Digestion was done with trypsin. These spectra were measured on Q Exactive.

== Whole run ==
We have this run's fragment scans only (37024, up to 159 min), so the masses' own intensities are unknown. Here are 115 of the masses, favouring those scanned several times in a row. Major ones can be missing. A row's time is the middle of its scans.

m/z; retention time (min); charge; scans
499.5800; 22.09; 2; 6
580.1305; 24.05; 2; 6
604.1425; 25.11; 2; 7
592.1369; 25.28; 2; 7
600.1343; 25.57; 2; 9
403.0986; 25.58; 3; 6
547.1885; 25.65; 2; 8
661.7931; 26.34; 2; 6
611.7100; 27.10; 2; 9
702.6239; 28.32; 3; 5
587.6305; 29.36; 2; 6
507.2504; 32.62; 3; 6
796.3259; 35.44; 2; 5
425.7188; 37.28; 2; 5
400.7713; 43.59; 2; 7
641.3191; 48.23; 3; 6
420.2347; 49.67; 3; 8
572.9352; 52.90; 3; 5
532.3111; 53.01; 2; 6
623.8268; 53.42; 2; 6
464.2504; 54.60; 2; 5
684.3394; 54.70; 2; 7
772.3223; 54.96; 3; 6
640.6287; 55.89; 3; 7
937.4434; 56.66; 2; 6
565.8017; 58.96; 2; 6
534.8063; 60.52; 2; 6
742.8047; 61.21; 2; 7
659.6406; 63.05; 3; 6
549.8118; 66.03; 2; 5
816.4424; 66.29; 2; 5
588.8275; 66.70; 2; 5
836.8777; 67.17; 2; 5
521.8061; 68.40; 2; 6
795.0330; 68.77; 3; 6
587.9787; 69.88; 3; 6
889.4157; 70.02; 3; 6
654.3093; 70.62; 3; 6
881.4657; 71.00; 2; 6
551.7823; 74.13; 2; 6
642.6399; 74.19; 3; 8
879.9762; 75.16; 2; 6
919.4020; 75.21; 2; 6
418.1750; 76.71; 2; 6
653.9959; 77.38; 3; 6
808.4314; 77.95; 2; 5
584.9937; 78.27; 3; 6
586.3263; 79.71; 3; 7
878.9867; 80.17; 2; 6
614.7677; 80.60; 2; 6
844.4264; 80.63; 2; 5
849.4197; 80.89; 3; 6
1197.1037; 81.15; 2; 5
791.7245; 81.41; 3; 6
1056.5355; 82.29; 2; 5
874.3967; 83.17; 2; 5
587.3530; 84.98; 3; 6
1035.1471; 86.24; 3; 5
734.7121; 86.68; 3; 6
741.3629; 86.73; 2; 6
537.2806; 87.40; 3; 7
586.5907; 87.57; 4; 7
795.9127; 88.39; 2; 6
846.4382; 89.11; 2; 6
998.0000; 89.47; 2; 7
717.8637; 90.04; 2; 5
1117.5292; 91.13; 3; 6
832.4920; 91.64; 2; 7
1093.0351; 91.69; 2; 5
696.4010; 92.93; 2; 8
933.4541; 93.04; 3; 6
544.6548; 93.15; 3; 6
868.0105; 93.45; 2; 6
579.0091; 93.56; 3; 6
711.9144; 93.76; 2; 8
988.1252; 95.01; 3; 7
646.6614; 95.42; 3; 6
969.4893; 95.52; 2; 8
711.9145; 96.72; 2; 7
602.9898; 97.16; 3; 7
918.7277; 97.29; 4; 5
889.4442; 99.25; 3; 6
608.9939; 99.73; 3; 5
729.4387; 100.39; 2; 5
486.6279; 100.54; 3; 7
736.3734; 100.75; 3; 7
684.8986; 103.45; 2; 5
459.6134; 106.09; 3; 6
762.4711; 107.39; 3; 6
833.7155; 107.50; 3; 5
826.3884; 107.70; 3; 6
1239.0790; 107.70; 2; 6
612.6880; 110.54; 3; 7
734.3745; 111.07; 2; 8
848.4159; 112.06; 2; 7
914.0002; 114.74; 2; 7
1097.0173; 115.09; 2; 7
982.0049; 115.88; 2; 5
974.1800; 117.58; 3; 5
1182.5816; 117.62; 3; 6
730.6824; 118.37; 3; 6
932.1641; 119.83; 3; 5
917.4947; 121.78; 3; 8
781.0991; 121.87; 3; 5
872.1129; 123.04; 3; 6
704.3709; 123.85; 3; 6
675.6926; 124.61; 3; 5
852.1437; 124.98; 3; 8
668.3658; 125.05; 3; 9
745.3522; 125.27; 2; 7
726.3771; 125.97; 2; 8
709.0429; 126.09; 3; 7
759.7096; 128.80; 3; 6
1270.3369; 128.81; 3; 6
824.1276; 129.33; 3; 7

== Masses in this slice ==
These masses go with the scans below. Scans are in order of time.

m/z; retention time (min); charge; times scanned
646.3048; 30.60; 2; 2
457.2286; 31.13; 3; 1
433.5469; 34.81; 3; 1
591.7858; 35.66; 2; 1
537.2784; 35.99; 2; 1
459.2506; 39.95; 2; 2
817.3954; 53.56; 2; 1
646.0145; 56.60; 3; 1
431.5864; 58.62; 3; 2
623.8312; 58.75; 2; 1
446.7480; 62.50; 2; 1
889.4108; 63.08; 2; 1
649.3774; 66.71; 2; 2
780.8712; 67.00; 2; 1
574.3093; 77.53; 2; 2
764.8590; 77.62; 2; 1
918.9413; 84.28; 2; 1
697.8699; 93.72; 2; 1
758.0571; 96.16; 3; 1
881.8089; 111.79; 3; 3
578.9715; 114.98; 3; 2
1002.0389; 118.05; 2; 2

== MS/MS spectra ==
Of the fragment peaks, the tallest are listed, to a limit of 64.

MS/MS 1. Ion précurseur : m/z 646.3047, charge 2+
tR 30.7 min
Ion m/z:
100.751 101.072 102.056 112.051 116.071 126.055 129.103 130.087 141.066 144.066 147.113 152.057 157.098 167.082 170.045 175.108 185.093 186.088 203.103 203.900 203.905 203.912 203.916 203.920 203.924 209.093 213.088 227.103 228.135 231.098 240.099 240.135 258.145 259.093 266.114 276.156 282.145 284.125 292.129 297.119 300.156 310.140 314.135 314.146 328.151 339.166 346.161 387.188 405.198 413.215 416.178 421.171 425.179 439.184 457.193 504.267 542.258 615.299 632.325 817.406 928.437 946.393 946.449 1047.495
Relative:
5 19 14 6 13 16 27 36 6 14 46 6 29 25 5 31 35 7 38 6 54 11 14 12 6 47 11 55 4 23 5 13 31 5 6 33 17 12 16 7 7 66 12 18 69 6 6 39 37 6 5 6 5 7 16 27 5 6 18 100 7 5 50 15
Identified fragments:
147.113 → y1 +K
276.156 → y2 +E
405.198 → y3 +E
504.267 → y4 +V
632.325 → y5 +Q
817.406 → y7 +GQ
946.449 → y8 +E
1047.495 → y9 +T
144.066 → b1 +(+42.01)-T
346.161 → b3 +TT
129.103 → y1-H2O
130.087 → y1-NH3
258.145 → y2-H2O
387.188 → y3-H2O
615.299 → y5-NH3
928.437 → y8-H2O
227.103 → b2-H2O
328.151 → b3-H2O
457.193 → b4-H2O
116.071 → a1
175.108 → int TT-CO
185.093 → int TT-H2O
186.088 → int GQ
203.103 → int TT
213.088 → int TE-H2O
228.135 → int QV
231.098 → int TE
259.093 → int EE
314.146 → int GQQ
413.215 → int GQQV
416.178 → int TEGQ
101.072 → immonium Q
102.056 → immonium E
Top candidate: (+42.01)-TTTEGQQVEEK, 99%

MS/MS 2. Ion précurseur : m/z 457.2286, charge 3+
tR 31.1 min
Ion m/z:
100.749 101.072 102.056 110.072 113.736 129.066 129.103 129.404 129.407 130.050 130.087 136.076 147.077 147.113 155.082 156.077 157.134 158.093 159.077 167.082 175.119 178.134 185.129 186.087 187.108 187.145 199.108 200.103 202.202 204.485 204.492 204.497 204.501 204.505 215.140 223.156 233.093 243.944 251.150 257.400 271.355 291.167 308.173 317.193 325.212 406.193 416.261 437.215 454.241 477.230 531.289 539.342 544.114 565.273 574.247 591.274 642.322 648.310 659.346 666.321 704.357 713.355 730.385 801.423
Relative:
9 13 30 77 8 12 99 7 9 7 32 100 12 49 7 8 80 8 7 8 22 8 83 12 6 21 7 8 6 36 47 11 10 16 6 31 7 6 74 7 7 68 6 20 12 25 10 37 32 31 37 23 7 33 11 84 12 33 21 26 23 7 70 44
Identified fragments:
147.113 → y1 +K
291.167 → y3 +GS
406.193 → y4 +D
477.230 → y5 +A
591.274 → y6 +N
704.357 → y7 +L
251.150 → b2 +HL
308.173 → b3 +G
437.215 → b4 +E
565.273 → b5 +Q
666.321 → b6 +T
129.103 → y1-H2O
130.087 → y1-NH3
574.247 → y6-NH3
648.310 → b6-H2O
223.156 → a2
101.072 → immonium Q
102.056 → immonium E
110.072 → immonium H
Top candidate: HLGEQTLNADGSK, 99%

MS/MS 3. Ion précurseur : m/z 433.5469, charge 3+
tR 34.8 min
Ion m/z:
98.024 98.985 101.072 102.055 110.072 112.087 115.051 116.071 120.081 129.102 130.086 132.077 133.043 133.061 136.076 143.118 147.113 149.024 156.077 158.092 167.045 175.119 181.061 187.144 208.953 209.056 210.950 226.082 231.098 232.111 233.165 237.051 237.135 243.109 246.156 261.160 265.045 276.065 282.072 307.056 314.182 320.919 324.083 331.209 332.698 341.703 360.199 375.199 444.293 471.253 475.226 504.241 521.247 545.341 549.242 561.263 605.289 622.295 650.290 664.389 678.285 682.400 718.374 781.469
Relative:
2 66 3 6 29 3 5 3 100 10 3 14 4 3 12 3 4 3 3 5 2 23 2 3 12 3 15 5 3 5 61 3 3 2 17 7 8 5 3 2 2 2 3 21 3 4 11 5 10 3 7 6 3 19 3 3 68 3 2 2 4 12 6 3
Identified fragments:
175.119 → y1 +R
331.209 → y3 +GV
444.293 → y4 +L
545.341 → y5 +T
682.400 → y6 +H
341.703 → y6^2
781.469 → y7 +V
471.253 → y8^2 +C(+57.02)
243.109 → b2 +NQ
158.092 → y1-NH3
314.182 → y3-NH3
664.389 → y6-H2O
332.698 → y6-H2O^2
226.082 → b2-NH3
101.072 → immonium Q
110.072 → immonium H
112.087 → immonium R-NH3
133.043 → immonium C(cam)
Top candidate: NQDC(+57.02)VHTLGVR, 99%

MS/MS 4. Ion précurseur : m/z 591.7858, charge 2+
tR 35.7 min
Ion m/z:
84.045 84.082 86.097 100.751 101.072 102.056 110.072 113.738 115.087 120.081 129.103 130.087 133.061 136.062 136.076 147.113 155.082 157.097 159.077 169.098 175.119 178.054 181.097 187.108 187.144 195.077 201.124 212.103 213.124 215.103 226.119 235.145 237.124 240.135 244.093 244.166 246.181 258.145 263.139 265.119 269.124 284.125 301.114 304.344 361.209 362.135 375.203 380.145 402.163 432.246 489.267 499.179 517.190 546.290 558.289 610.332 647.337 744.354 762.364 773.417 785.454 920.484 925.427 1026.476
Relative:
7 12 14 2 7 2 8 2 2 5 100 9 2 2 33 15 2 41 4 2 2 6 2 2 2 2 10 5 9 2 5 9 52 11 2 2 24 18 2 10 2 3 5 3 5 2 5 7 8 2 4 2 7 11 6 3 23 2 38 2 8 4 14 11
Identified fragments:
147.113 → y1 +K
246.181 → y2 +V
361.209 → y3 +D
432.246 → y4 +A
489.267 → y5 +G
546.290 → y6 +G
647.337 → y7 +T
762.364 → y8 +D
925.427 → y9 +Y
1026.476 → y10 +T
157.097 → b2 +GV
258.145 → b3 +T
130.087 → y1-NH3
744.354 → y8-H2O
240.135 → b3-H2O
129.103 → a2
159.077 → int TG
187.108 → int DV-CO
201.124 → int VT
215.103 → int DV
237.124 → int TY-CO
244.093 → int GAD
265.119 → int TY
301.114 → int GGAD
362.135 → int TYD-H2O
380.145 → int TYD
84.082 → immonium K-NH3
136.076 → immonium Y
Top candidate: GVTYDTGGADVK, 99%

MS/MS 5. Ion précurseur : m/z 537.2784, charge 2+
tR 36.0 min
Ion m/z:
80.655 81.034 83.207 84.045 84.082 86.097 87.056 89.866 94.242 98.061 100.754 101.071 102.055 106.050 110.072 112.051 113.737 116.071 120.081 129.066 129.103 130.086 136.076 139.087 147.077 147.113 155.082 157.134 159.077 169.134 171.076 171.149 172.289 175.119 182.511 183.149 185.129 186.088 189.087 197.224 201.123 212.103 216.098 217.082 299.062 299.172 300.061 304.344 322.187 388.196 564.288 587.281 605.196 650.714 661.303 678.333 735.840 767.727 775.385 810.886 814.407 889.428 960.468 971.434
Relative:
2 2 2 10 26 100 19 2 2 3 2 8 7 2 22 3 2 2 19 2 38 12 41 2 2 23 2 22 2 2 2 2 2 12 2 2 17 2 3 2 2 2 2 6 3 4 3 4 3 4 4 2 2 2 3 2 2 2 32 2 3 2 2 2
Identified fragments:
175.119 → y1 +R
322.187 → y2 +F
564.288 → y4 +NQ
678.333 → y5 +N
775.385 → y6 +P
388.196 → y6^2
889.428 → y7 +N
960.468 → y8 +A
185.129 → b2 +LA
299.172 → b3 +N
661.303 → y5-NH3
157.134 → a2
186.088 → int AN
212.103 → int NP
84.045 → immonium Q-NH3
86.097 → immonium L/I
87.056 → immonium N
101.071 → immonium Q
120.081 → immonium F
Top candidate: LANPNNQFR, 99%

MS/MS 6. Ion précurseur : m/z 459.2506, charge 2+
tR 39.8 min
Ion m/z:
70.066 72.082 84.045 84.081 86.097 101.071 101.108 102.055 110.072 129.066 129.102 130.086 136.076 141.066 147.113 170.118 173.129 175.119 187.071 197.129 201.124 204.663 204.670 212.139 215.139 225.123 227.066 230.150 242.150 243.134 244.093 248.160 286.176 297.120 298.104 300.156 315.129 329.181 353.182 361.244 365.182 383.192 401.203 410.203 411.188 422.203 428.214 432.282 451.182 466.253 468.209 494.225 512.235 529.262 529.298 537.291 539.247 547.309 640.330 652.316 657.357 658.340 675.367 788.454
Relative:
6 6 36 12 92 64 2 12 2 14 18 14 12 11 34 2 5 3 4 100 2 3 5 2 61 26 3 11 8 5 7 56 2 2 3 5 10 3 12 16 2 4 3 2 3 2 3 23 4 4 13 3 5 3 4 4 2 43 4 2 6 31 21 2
Identified fragments:
147.113 → y1 +K
248.160 → y2 +T
361.244 → y3 +L
432.282 → y4 +A
547.309 → y5 +D
675.367 → y6 +Q
788.454 → y7 +L
243.134 → b2 +EL
129.102 → y1-H2O
130.086 → y1-NH3
230.150 → y2-H2O
529.298 → y5-H2O
657.357 → y6-H2O
658.340 → y6-NH3
329.181 → y6-H2O^2
225.123 → b2-H2O
353.182 → b3-H2O
468.209 → b4-H2O
539.247 → b5-H2O
102.055 → a1
215.139 → a2
187.071 → int DA
242.150 → int LQ
244.093 → int QD
286.176 → int ALT
300.156 → int DAL
315.129 → int QDA
401.203 → int DALT
428.214 → int LQDA
84.045 → immonium E-H2O
84.081 → immonium K-NH3
86.097 → immonium L/I
101.071 → immonium Q
101.108 → immonium K
Top candidate: ELQDALTK, 99%

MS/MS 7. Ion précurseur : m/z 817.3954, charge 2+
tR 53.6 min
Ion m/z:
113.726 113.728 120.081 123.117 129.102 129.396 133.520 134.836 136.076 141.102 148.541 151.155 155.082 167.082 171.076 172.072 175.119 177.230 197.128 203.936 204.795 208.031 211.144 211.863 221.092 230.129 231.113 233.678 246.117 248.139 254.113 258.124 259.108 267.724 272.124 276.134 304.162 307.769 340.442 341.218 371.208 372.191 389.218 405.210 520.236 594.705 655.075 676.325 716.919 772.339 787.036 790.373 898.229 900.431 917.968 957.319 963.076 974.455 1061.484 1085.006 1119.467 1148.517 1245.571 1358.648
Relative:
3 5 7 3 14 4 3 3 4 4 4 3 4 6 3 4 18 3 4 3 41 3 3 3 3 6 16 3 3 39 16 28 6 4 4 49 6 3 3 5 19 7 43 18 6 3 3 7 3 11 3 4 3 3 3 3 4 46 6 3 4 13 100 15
Identified fragments:
175.119 → y1 +R
304.162 → y2 +E
405.210 → y3 +T
520.236 → y4 +D
676.325 → y6 +GV
790.373 → y7 +N
974.455 → y9 +PS
1061.484 → y10 +S
1148.517 → y11 +S
1245.571 → y12 +P
1358.648 → y13 +L
276.134 → b2 +QF
389.218 → b3 +L
258.124 → b2-H2O
259.108 → b2-NH3
371.208 → b3-H2O
372.191 → b3-NH3
248.139 → a2
172.072 → int NG
211.144 → int LP
254.113 → int PSS-H2O
272.124 → int PSS
120.081 → immonium F
Top candidate: QFLPSSPSNGVDTER, 99%

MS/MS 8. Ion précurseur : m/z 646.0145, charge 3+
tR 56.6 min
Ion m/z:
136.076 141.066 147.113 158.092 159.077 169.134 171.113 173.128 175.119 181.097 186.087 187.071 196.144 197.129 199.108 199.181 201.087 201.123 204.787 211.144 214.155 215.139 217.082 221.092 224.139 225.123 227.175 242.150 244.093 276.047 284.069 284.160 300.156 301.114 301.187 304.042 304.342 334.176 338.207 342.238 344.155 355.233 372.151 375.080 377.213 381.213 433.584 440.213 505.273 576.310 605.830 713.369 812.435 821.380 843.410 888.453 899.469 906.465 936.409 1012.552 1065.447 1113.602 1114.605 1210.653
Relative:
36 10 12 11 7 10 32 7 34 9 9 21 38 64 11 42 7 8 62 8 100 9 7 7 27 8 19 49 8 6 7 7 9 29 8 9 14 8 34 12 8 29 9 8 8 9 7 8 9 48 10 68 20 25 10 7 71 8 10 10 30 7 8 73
Identified fragments:
175.119 → y1 +R
377.213 → y3 +TT
505.273 → y4 +Q
576.310 → y5 +A
713.369 → y6 +H
812.435 → y7 +V
899.469 → y8 +S
1012.552 → y9 +I
1113.602 → y10 +T
1210.653 → y11 +P
605.830 → y11^2
242.150 → b2 +QL
355.233 → b3 +L
158.092 → y1-NH3
224.139 → b2-H2O
225.123 → b2-NH3
338.207 → b3-NH3
906.465 → b9-H2O
214.155 → a2
159.077 → int GE-CO
171.113 → int LG
173.128 → int IS-CO
181.097 → int PT-H2O
186.087 → int NA
187.071 → int GE
197.129 → int TI-H2O
199.108 → int PT
199.181 → int LL-CO
201.123 → int IS
215.139 → int TI
227.175 → int LL
244.093 → int EN
300.156 → int LGE
301.114 → int GEN
372.151 → int GENA
1114.605 → y10+i
Top candidate: QLLGENAPTISVHAQTTR, 99%

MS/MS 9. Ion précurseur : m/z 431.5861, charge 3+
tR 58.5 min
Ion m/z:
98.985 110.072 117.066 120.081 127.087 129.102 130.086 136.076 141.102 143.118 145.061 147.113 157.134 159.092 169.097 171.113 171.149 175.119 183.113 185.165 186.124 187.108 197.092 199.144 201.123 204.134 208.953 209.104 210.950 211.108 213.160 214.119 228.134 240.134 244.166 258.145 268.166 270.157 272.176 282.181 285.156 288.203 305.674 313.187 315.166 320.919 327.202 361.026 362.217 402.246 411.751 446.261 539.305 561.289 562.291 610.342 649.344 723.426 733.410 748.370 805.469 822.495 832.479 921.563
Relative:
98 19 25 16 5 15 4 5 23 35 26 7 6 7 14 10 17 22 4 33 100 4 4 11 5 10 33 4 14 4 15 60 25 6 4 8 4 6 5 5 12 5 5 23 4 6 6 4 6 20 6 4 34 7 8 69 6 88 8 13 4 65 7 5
Identified fragments:
175.119 → y1 +R
288.203 → y2 +L
402.246 → y3 +N
539.305 → y4 +H
270.157 → y4^2
610.342 → y5 +A
305.674 → y5^2
723.426 → y6 +L
362.217 → y6^2
822.495 → y7 +V
411.751 → y7^2
921.563 → y8 +V
145.061 → b2 +SG
258.145 → b3 +I
446.261 → b9^2
805.469 → y7-NH3
240.134 → b3-H2O
117.066 → a2
285.156 → int GIN
313.187 → int NVV
327.202 → int INV
110.072 → immonium H
Top candidate: SGINVVLAHNLR, 99%

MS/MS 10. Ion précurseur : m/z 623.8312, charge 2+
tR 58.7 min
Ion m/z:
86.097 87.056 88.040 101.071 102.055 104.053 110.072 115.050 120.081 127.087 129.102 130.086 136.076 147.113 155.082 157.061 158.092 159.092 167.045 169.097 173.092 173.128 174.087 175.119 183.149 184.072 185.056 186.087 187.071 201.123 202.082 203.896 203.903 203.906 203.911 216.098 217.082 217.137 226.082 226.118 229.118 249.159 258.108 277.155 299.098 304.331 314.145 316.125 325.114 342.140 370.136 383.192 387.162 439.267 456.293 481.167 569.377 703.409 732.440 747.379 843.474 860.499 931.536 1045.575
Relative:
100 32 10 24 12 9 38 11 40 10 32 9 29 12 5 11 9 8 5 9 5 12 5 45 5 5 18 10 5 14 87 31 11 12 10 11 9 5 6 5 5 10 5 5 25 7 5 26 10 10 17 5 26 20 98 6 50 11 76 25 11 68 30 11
Identified fragments:
175.119 → y1 +R
456.293 → y4 +PAL
569.377 → y5 +L
732.440 → y6 +Y
860.499 → y7 +Q
931.536 → y8 +A
1045.575 → y9 +N
202.082 → b2 +SN
316.125 → b3 +N
387.162 → b4 +A
158.092 → y1-NH3
439.267 → y4-NH3
843.474 → y7-NH3
184.072 → b2-H2O
185.056 → b2-NH3
299.098 → b3-NH3
370.136 → b4-NH3
174.087 → a2
169.097 → int PA
186.087 → int NA
249.159 → int YL-CO
277.155 → int YL
314.145 → int NAQ
86.097 → immonium L/I
87.056 → immonium N
101.071 → immonium Q
136.076 → immonium Y
Top candidate: SNNAQYLPALR, 99%

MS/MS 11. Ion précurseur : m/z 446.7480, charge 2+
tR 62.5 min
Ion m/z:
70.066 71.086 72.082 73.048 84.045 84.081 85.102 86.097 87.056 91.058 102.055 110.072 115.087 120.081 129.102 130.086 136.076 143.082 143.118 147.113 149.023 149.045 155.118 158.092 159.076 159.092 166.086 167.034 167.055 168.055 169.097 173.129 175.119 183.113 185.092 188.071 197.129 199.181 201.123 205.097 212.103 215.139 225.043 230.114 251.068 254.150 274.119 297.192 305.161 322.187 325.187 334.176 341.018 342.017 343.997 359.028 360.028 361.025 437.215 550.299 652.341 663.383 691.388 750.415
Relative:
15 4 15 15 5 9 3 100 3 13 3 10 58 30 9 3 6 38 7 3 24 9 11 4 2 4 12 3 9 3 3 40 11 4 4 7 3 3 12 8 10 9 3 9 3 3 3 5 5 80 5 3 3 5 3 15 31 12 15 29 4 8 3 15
Identified fragments:
175.119 → y1 +R
322.187 → y2 +F
437.215 → y3 +D
550.299 → y4 +I
663.383 → y5 +I
750.415 → y6 +S
143.082 → b2 +AA
230.114 → b3 +S
158.092 → y1-NH3
305.161 → y2-NH3
212.103 → b3-H2O
325.187 → b4-H2O
115.087 → a2
159.076 → int AS
173.129 → int SI-CO
183.113 → int SI-H2O
201.123 → int SI
86.097 → immonium L/I
120.081 → immonium F
Top candidate: AASIIDFR, 99%

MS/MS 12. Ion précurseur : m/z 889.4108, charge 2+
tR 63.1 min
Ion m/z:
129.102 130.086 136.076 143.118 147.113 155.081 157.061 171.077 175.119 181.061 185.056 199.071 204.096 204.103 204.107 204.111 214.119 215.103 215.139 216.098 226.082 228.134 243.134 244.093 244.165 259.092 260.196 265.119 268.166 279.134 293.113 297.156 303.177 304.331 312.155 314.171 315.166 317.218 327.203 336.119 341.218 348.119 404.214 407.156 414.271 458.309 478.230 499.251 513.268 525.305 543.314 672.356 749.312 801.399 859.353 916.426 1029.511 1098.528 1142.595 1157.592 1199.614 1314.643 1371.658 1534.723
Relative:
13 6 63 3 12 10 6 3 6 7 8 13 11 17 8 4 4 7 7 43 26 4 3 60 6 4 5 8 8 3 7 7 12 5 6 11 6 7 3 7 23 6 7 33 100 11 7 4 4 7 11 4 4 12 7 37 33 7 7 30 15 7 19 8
Identified fragments:
147.113 → y1 +K
260.196 → y2 +I
317.218 → y3 +G
414.271 → y4 +P
543.314 → y5 +E
672.356 → y6 +E
801.399 → y7 +E
916.426 → y8 +D
1029.511 → y9 +I
1142.595 → y10 +L
1199.614 → y11 +G
1314.643 → y12 +D
1371.658 → y13 +G
1534.723 → y14 +Y
244.093 → b2 +NE
407.156 → b3 +Y
749.312 → b7
129.102 → y1-H2O
130.086 → y1-NH3
525.305 → y5-H2O
226.082 → b2-H2O
216.098 → a2
155.081 → int PG
259.092 → int EE
265.119 → int EY-CO
268.166 → int PGI
293.113 → int EY
336.119 → int YGD
136.076 → immonium Y
Top candidate: NEYGDGLIDEEEPGIK, 99%

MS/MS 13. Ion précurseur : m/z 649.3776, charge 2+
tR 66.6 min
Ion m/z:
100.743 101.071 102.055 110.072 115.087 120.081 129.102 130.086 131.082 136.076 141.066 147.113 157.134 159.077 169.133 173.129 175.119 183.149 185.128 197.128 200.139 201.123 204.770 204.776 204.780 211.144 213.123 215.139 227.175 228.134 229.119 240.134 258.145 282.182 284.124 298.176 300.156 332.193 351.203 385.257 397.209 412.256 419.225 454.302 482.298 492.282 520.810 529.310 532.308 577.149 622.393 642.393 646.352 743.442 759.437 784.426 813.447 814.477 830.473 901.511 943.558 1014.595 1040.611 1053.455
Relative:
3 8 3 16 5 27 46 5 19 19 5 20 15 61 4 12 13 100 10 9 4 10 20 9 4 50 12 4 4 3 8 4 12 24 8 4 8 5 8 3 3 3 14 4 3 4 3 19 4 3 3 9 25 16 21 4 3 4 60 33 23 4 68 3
Identified fragments:
147.113 → y1 +K
332.193 → y3 +GQ
419.225 → y4 +S
532.308 → y5 +L
646.352 → y6 +N
759.437 → y7 +I
830.473 → y8 +A
943.558 → y9 +L
1040.611 → y10 +P
520.810 → y10^2
159.077 → b2 +SA
258.145 → b3 +V
129.102 → y1-H2O
130.086 → y1-NH3
813.447 → y8-NH3
141.066 → b2-H2O
240.134 → b3-H2O
131.082 → a2
282.182 → int PLA
412.256 → int LAIN
622.393 → int PLAINL
101.071 → immonium Q
Top candidate: SAVPLAINLSGQK, 99%
Likely also present: ADPLSATIGSPIR, charge 2, m/z 649.36; its peaks: y1 175.119, b3 284.124, y3 385.257, b4 397.209, y5 529.310, y6 642.393, y7 743.442, y8 814.477, y9 901.511, y10 1014.595

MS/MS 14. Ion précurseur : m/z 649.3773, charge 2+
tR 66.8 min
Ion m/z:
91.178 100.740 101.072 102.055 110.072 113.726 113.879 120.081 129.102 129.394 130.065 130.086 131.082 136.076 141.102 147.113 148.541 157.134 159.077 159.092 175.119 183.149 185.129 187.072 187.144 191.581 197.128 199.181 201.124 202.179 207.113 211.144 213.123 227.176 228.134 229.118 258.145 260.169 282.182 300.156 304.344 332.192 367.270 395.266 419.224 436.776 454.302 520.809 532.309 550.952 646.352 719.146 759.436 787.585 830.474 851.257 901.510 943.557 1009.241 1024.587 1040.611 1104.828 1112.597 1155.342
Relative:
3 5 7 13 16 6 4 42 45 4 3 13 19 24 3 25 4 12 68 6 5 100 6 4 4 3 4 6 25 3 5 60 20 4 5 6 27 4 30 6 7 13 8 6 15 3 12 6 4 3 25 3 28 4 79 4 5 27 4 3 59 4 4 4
Same precursor as scan 13 and at about the same time. Shared peaks include that scan's y4, y5, y6, y7, y8, y9, y10 and y10^2.
Identified fragments:
147.113 → y1 +K
332.192 → y3 +GQ
419.224 → y4 +S
532.309 → y5 +L
646.352 → y6 +N
759.436 → y7 +I
830.474 → y8 +A
943.557 → y9 +L
1040.611 → y10 +P
520.809 → y10^2
159.077 → b2 +SA
258.145 → b3 +V
129.102 → y1-H2O
130.086 → y1-NH3
131.082 → a2
157.134 → int LA-CO
183.149 → int PL-CO
185.129 → int LA
197.128 → int VP
201.124 → int LS
211.144 → int PL
228.134 → int IN
282.182 → int PLA
395.266 → int PLAI
101.072 → immonium Q
Top candidate: SAVPLAINLSGQK, 99%

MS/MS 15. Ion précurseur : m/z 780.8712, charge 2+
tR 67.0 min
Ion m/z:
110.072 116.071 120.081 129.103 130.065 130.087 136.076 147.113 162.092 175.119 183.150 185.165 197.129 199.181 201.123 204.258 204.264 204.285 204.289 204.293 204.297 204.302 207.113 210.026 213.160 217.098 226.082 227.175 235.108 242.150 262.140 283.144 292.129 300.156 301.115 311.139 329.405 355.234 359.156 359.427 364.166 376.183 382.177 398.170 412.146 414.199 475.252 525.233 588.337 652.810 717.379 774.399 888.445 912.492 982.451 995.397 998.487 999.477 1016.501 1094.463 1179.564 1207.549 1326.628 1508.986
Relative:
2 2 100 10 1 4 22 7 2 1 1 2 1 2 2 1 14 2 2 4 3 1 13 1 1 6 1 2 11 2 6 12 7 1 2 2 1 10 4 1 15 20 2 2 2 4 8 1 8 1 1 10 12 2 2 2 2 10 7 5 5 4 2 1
Identified fragments:
147.113 → y1 +K
262.140 → y2 +D
376.183 → y3 +N
475.252 → y4 +V
588.337 → y5 +L
717.379 → y6 +E
774.399 → y7 +G
888.445 → y8 +N
1016.501 → y9 +Q
1179.564 → y10 +Y
1326.628 → y11 +F
235.108 → b2 +FS
382.177 → b3 +F
129.103 → y1-H2O
130.087 → y1-NH3
359.156 → y3-NH3
998.487 → y9-H2O
999.477 → y9-NH3
217.098 → b2-H2O
364.166 → b3-H2O
207.113 → a2
185.165 → int LV-CO
213.160 → int LV
283.144 → int FY-CO
292.129 → int YQ
300.156 → int GEL
301.115 → int NGE
311.139 → int FY
398.170 → int SFY
414.199 → int NGEL
120.081 → immonium F
136.076 → immonium Y
Top candidate: FSFYQNGELVNDK, 99%

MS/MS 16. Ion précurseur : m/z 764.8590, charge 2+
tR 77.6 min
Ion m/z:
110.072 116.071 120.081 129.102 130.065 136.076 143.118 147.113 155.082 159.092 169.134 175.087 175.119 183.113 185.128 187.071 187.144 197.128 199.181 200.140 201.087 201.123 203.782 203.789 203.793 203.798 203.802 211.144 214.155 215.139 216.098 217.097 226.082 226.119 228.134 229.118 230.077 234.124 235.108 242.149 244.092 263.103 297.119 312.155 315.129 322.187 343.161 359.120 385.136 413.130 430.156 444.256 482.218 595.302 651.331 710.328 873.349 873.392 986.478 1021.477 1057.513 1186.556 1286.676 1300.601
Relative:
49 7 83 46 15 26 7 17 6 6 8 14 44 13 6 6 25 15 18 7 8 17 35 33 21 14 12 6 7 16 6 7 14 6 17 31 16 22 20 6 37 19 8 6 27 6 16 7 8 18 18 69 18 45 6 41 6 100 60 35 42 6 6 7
Identified fragments:
175.119 → y1 +R
322.187 → y2 +F
482.218 → y3 +C(+57.02)
595.302 → y4 +I
710.328 → y5 +D
873.392 → y6 +Y
986.478 → y7 +L
1057.513 → y8 +A
1186.556 → y9 +E
1300.601 → y10 +N
229.118 → b2 +ID
343.161 → b3 +N
201.123 → a2
185.128 → int AL
201.087 → int EA
216.098 → int NE-CO
226.082 → int NE-H2O
230.077 → int DN
244.092 → int NE
297.119 → int NEA-H2O
315.129 → int NEA
359.120 → int DNE
430.156 → int DNEA
120.081 → immonium F
136.076 → immonium Y
Top candidate: IDNEALYDIC(+57.02)FR, 70%; alternatively LDNEALYDIC(+57.02)FR, 25%
Leucine and isoleucine cannot be told apart here.

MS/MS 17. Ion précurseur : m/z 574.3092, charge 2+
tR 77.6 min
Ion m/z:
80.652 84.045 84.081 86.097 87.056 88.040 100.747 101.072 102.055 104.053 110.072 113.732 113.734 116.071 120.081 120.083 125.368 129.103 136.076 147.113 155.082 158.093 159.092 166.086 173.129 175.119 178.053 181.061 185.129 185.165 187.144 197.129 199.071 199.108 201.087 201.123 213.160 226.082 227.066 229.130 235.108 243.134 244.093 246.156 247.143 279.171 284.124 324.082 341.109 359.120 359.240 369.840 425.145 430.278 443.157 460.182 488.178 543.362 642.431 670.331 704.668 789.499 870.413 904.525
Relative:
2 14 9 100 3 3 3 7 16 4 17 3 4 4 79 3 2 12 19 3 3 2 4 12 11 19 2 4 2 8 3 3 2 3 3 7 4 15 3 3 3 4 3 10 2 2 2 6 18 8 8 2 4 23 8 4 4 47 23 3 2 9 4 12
Identified fragments:
175.119 → y1 +R
246.156 → y2 +A
359.240 → y3 +L
430.278 → y4 +A
543.362 → y5 +L
642.431 → y6 +V
789.499 → y7 +F
904.525 → y8 +D
244.093 → b2 +EN
359.120 → b3 +D
158.093 → y1-NH3
229.130 → y2-NH3
226.082 → b2-H2O
227.066 → b2-NH3
341.109 → b3-H2O
488.178 → b4-H2O
102.055 → a1
185.129 → int LA
185.165 → int VL-CO
213.160 → int VL
247.143 → int FV
84.045 → immonium E-H2O
86.097 → immonium L/I
87.056 → immonium N
88.040 → immonium D
120.081 → immonium F
Top candidate: ENDFVLALAR, 99%

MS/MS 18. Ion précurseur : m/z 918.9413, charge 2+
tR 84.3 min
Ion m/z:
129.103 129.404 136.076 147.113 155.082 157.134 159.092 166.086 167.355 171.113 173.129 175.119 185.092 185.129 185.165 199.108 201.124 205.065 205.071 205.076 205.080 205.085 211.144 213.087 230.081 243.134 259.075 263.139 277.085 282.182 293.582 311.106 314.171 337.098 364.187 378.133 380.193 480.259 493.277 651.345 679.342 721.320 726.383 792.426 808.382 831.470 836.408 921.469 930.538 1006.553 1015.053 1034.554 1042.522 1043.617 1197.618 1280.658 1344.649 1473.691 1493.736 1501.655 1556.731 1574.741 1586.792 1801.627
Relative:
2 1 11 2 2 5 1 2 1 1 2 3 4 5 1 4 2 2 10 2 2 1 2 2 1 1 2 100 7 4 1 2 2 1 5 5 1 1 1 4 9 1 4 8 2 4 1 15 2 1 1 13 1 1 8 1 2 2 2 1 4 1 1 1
Identified fragments:
166.086 → y1 +F
263.139 → y2 +P
364.187 → y3 +T
185.129 → b2 +IA
314.171 → b3 +E
679.342 → b6 +VEH
792.426 → b7 +L
921.469 → b8 +E
1034.554 → b9 +L
1197.618 → b10 +Y
1344.649 → b11 +M(+15.99)
1473.691 → b12 +E
1574.741 → b13 +T
836.408 → b14^2 +P
1280.658 → b11-CH4SO
1556.731 → b13-H2O
157.134 → a2
651.345 → a6
1006.553 → a9
171.113 → int TP-CO
199.108 → int TP
243.134 → int LE
259.075 → int M(+15.99)E-H2O
277.085 → int M(+15.99)E
311.106 → int YM(+15.99)
378.133 → int M(+15.99)ET
380.193 → int EHL
493.277 → int HLEL
136.076 → immonium Y
Top candidate: IAEVEHLELYM(+15.99)ETPF, 99%

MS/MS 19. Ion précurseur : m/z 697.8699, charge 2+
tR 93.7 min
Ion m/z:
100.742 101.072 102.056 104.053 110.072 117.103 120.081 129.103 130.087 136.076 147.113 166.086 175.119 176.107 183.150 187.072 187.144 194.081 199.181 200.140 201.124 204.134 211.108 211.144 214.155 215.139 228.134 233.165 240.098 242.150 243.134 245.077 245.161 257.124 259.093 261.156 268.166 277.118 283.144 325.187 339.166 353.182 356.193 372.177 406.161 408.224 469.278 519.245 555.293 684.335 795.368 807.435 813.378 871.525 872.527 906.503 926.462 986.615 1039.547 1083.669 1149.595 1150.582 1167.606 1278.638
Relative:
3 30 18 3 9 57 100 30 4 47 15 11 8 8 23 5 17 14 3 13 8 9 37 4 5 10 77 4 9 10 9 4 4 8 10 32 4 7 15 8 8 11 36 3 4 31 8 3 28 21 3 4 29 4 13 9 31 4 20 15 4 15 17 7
Identified fragments:
147.113 → y1 +K
204.134 → y2 +G
261.156 → y3 +G
408.224 → y4 +F
555.293 → y5 +F
684.335 → y6 +E
813.378 → y7 +E
926.462 → y8 +L
1039.547 → y9 +L
1167.606 → y10 +Q
228.134 → b2 +VQ
356.193 → b3 +Q
469.278 → b4 +L
129.103 → y1-H2O
130.087 → y1-NH3
795.368 → y7-H2O
1149.595 → y10-H2O
1150.582 → y10-NH3
1278.638 → y11-NH3
211.108 → b2-NH3
339.166 → b3-NH3
200.140 → a2
214.155 → int QL-CO
215.139 → int LE-CO
242.150 → int QL
243.134 → int LE
257.124 → int QQ
259.093 → int EE
277.118 → int EF
372.177 → int LEE
406.161 → int EEF
519.245 → int LEEF
101.072 → immonium Q
102.056 → immonium E
120.081 → immonium F
Top candidate: VQQLLEEFFGGK, 75%

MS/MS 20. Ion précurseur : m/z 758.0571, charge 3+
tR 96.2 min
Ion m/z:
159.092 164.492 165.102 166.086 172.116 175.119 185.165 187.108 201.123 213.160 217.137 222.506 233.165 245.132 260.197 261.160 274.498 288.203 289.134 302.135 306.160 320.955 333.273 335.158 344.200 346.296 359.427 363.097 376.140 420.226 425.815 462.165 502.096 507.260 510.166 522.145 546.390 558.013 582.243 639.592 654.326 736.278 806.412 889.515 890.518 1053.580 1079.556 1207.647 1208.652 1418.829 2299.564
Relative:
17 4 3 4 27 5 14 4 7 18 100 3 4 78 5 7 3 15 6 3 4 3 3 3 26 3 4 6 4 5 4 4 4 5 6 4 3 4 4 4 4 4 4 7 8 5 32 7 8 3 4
Identified fragments:
260.197 → y2 +LK
420.226 → y3 +C(+57.02)
507.260 → y4 +S
654.326 → y5 +F
1079.556 → y9
1207.647 → y10 +K
245.132 → b2 +MI
344.200 → b3 +V
217.137 → a2
185.165 → int IV-CO
213.160 → int IV
233.165 → int LF-CO
261.160 → int LF
302.135 → int SDV
363.097 → int C(+57.02)SD
462.165 → int C(+57.02)SDV
510.166 → int FC(+57.02)SD
1208.652 → y10+i
Top candidate: MIVLFC(+57.02)SDVKPSQIFSC(+57.02)LK, 90%

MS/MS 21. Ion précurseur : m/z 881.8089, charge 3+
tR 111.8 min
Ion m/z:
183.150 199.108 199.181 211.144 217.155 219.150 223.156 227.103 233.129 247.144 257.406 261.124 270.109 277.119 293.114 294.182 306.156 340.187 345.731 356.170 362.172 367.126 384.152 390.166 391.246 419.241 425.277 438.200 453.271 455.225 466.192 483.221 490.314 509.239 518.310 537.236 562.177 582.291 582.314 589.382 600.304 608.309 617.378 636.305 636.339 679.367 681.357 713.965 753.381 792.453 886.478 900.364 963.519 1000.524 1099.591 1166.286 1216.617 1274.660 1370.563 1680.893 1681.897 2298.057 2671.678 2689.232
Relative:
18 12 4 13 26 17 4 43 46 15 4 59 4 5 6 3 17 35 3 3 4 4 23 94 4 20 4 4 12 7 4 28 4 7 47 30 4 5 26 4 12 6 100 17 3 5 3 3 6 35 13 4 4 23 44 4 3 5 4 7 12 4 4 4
Identified fragments:
217.155 → y2 +VV
753.381 → y6
963.519 → y8 +PI
306.156 → b3 +PAH
419.241 → b4 +I
518.310 → b5 +V
617.378 → b6 +V
886.478 → b9 +PGD
1000.524 → b10 +N
1099.591 → b11 +V
1680.893 → b16
391.246 → a4
490.314 → a5
589.382 → a6
270.109 → int PGD
340.187 → int PEL
384.152 → int PGDN
390.166 → int PYE
453.271 → int PELL
483.221 → int PGDNV
537.236 → int PYEF
582.314 → int PELLE
600.304 → int PIPYE
636.305 → int PYEFV
679.367 → int PELLEP
1681.897 → b16+i
Top candidate: PAHIVVPGDNVPELLEPIPYEFVV, 90%

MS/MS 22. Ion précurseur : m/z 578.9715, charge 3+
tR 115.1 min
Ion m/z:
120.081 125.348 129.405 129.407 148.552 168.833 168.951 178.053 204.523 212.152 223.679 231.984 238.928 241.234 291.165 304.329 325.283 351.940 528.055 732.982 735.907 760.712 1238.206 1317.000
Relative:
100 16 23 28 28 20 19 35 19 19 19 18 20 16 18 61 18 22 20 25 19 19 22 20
Identified fragments: no assignments
Top candidate: no peptide assigned

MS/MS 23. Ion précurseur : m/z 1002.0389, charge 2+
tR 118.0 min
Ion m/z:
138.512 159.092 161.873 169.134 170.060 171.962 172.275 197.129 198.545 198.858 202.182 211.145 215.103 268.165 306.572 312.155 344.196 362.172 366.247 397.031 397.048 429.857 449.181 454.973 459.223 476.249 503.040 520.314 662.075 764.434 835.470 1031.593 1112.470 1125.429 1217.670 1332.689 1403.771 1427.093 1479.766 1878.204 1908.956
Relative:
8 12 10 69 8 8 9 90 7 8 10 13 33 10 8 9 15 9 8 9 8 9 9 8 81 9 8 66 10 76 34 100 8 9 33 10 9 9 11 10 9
Identified fragments:
520.314 → y4
764.434 → y6 +PF
835.470 → y7 +A
1031.593 → y9 +PV
1217.670 → y10 +W
1332.689 → y11 +D
1479.766 → y12 +F
215.103 → b2 +VN(+0.98)
169.134 → int PV-CO
197.129 → int PV
211.145 → int IP
268.165 → int PVA
344.196 → int PVF
362.172 → int VFD
449.181 → int FDW
459.223 → int PVFD
159.092 → immonium W
Top candidate: VN(+0.98)IPVFDWPVAPFPYLK, 90%

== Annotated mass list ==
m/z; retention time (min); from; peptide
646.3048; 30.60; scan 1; (+42.01)-TTTEGQQVEEK
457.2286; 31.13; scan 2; HLGEQTLNADGSK
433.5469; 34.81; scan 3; NQDC(+57.02)VHTLGVR
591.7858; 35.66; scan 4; GVTYDTGGADVK
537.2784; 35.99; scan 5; LANPNNQFR
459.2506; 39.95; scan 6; ELQDALTK
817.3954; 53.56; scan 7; QFLPSSPSNGVDTER
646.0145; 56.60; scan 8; QLLGENAPTISVHAQTTR
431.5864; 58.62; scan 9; SGINVVLAHNLR
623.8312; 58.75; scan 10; SNNAQYLPALR
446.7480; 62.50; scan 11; AASIIDFR
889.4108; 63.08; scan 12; NEYGDGLIDEEEPGIK
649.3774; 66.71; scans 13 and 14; SAVPLAINLSGQK
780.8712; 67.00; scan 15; FSFYQNGELVNDK
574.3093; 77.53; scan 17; ENDFVLALAR
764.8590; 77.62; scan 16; IDNEALYDIC(+57.02)FR (I or L uncertain)
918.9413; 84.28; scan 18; IAEVEHLELYM(+15.99)ETPF
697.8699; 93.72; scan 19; VQQLLEEFFGGK (uncertain)
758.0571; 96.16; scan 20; MIVLFC(+57.02)SDVKPSQIFSC(+57.02)LK
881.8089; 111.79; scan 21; PAHIVVPGDNVPELLEPIPYEFVV
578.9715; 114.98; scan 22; unlabelled
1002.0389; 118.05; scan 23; VN(+0.98)IPVFDWPVAPFPYLK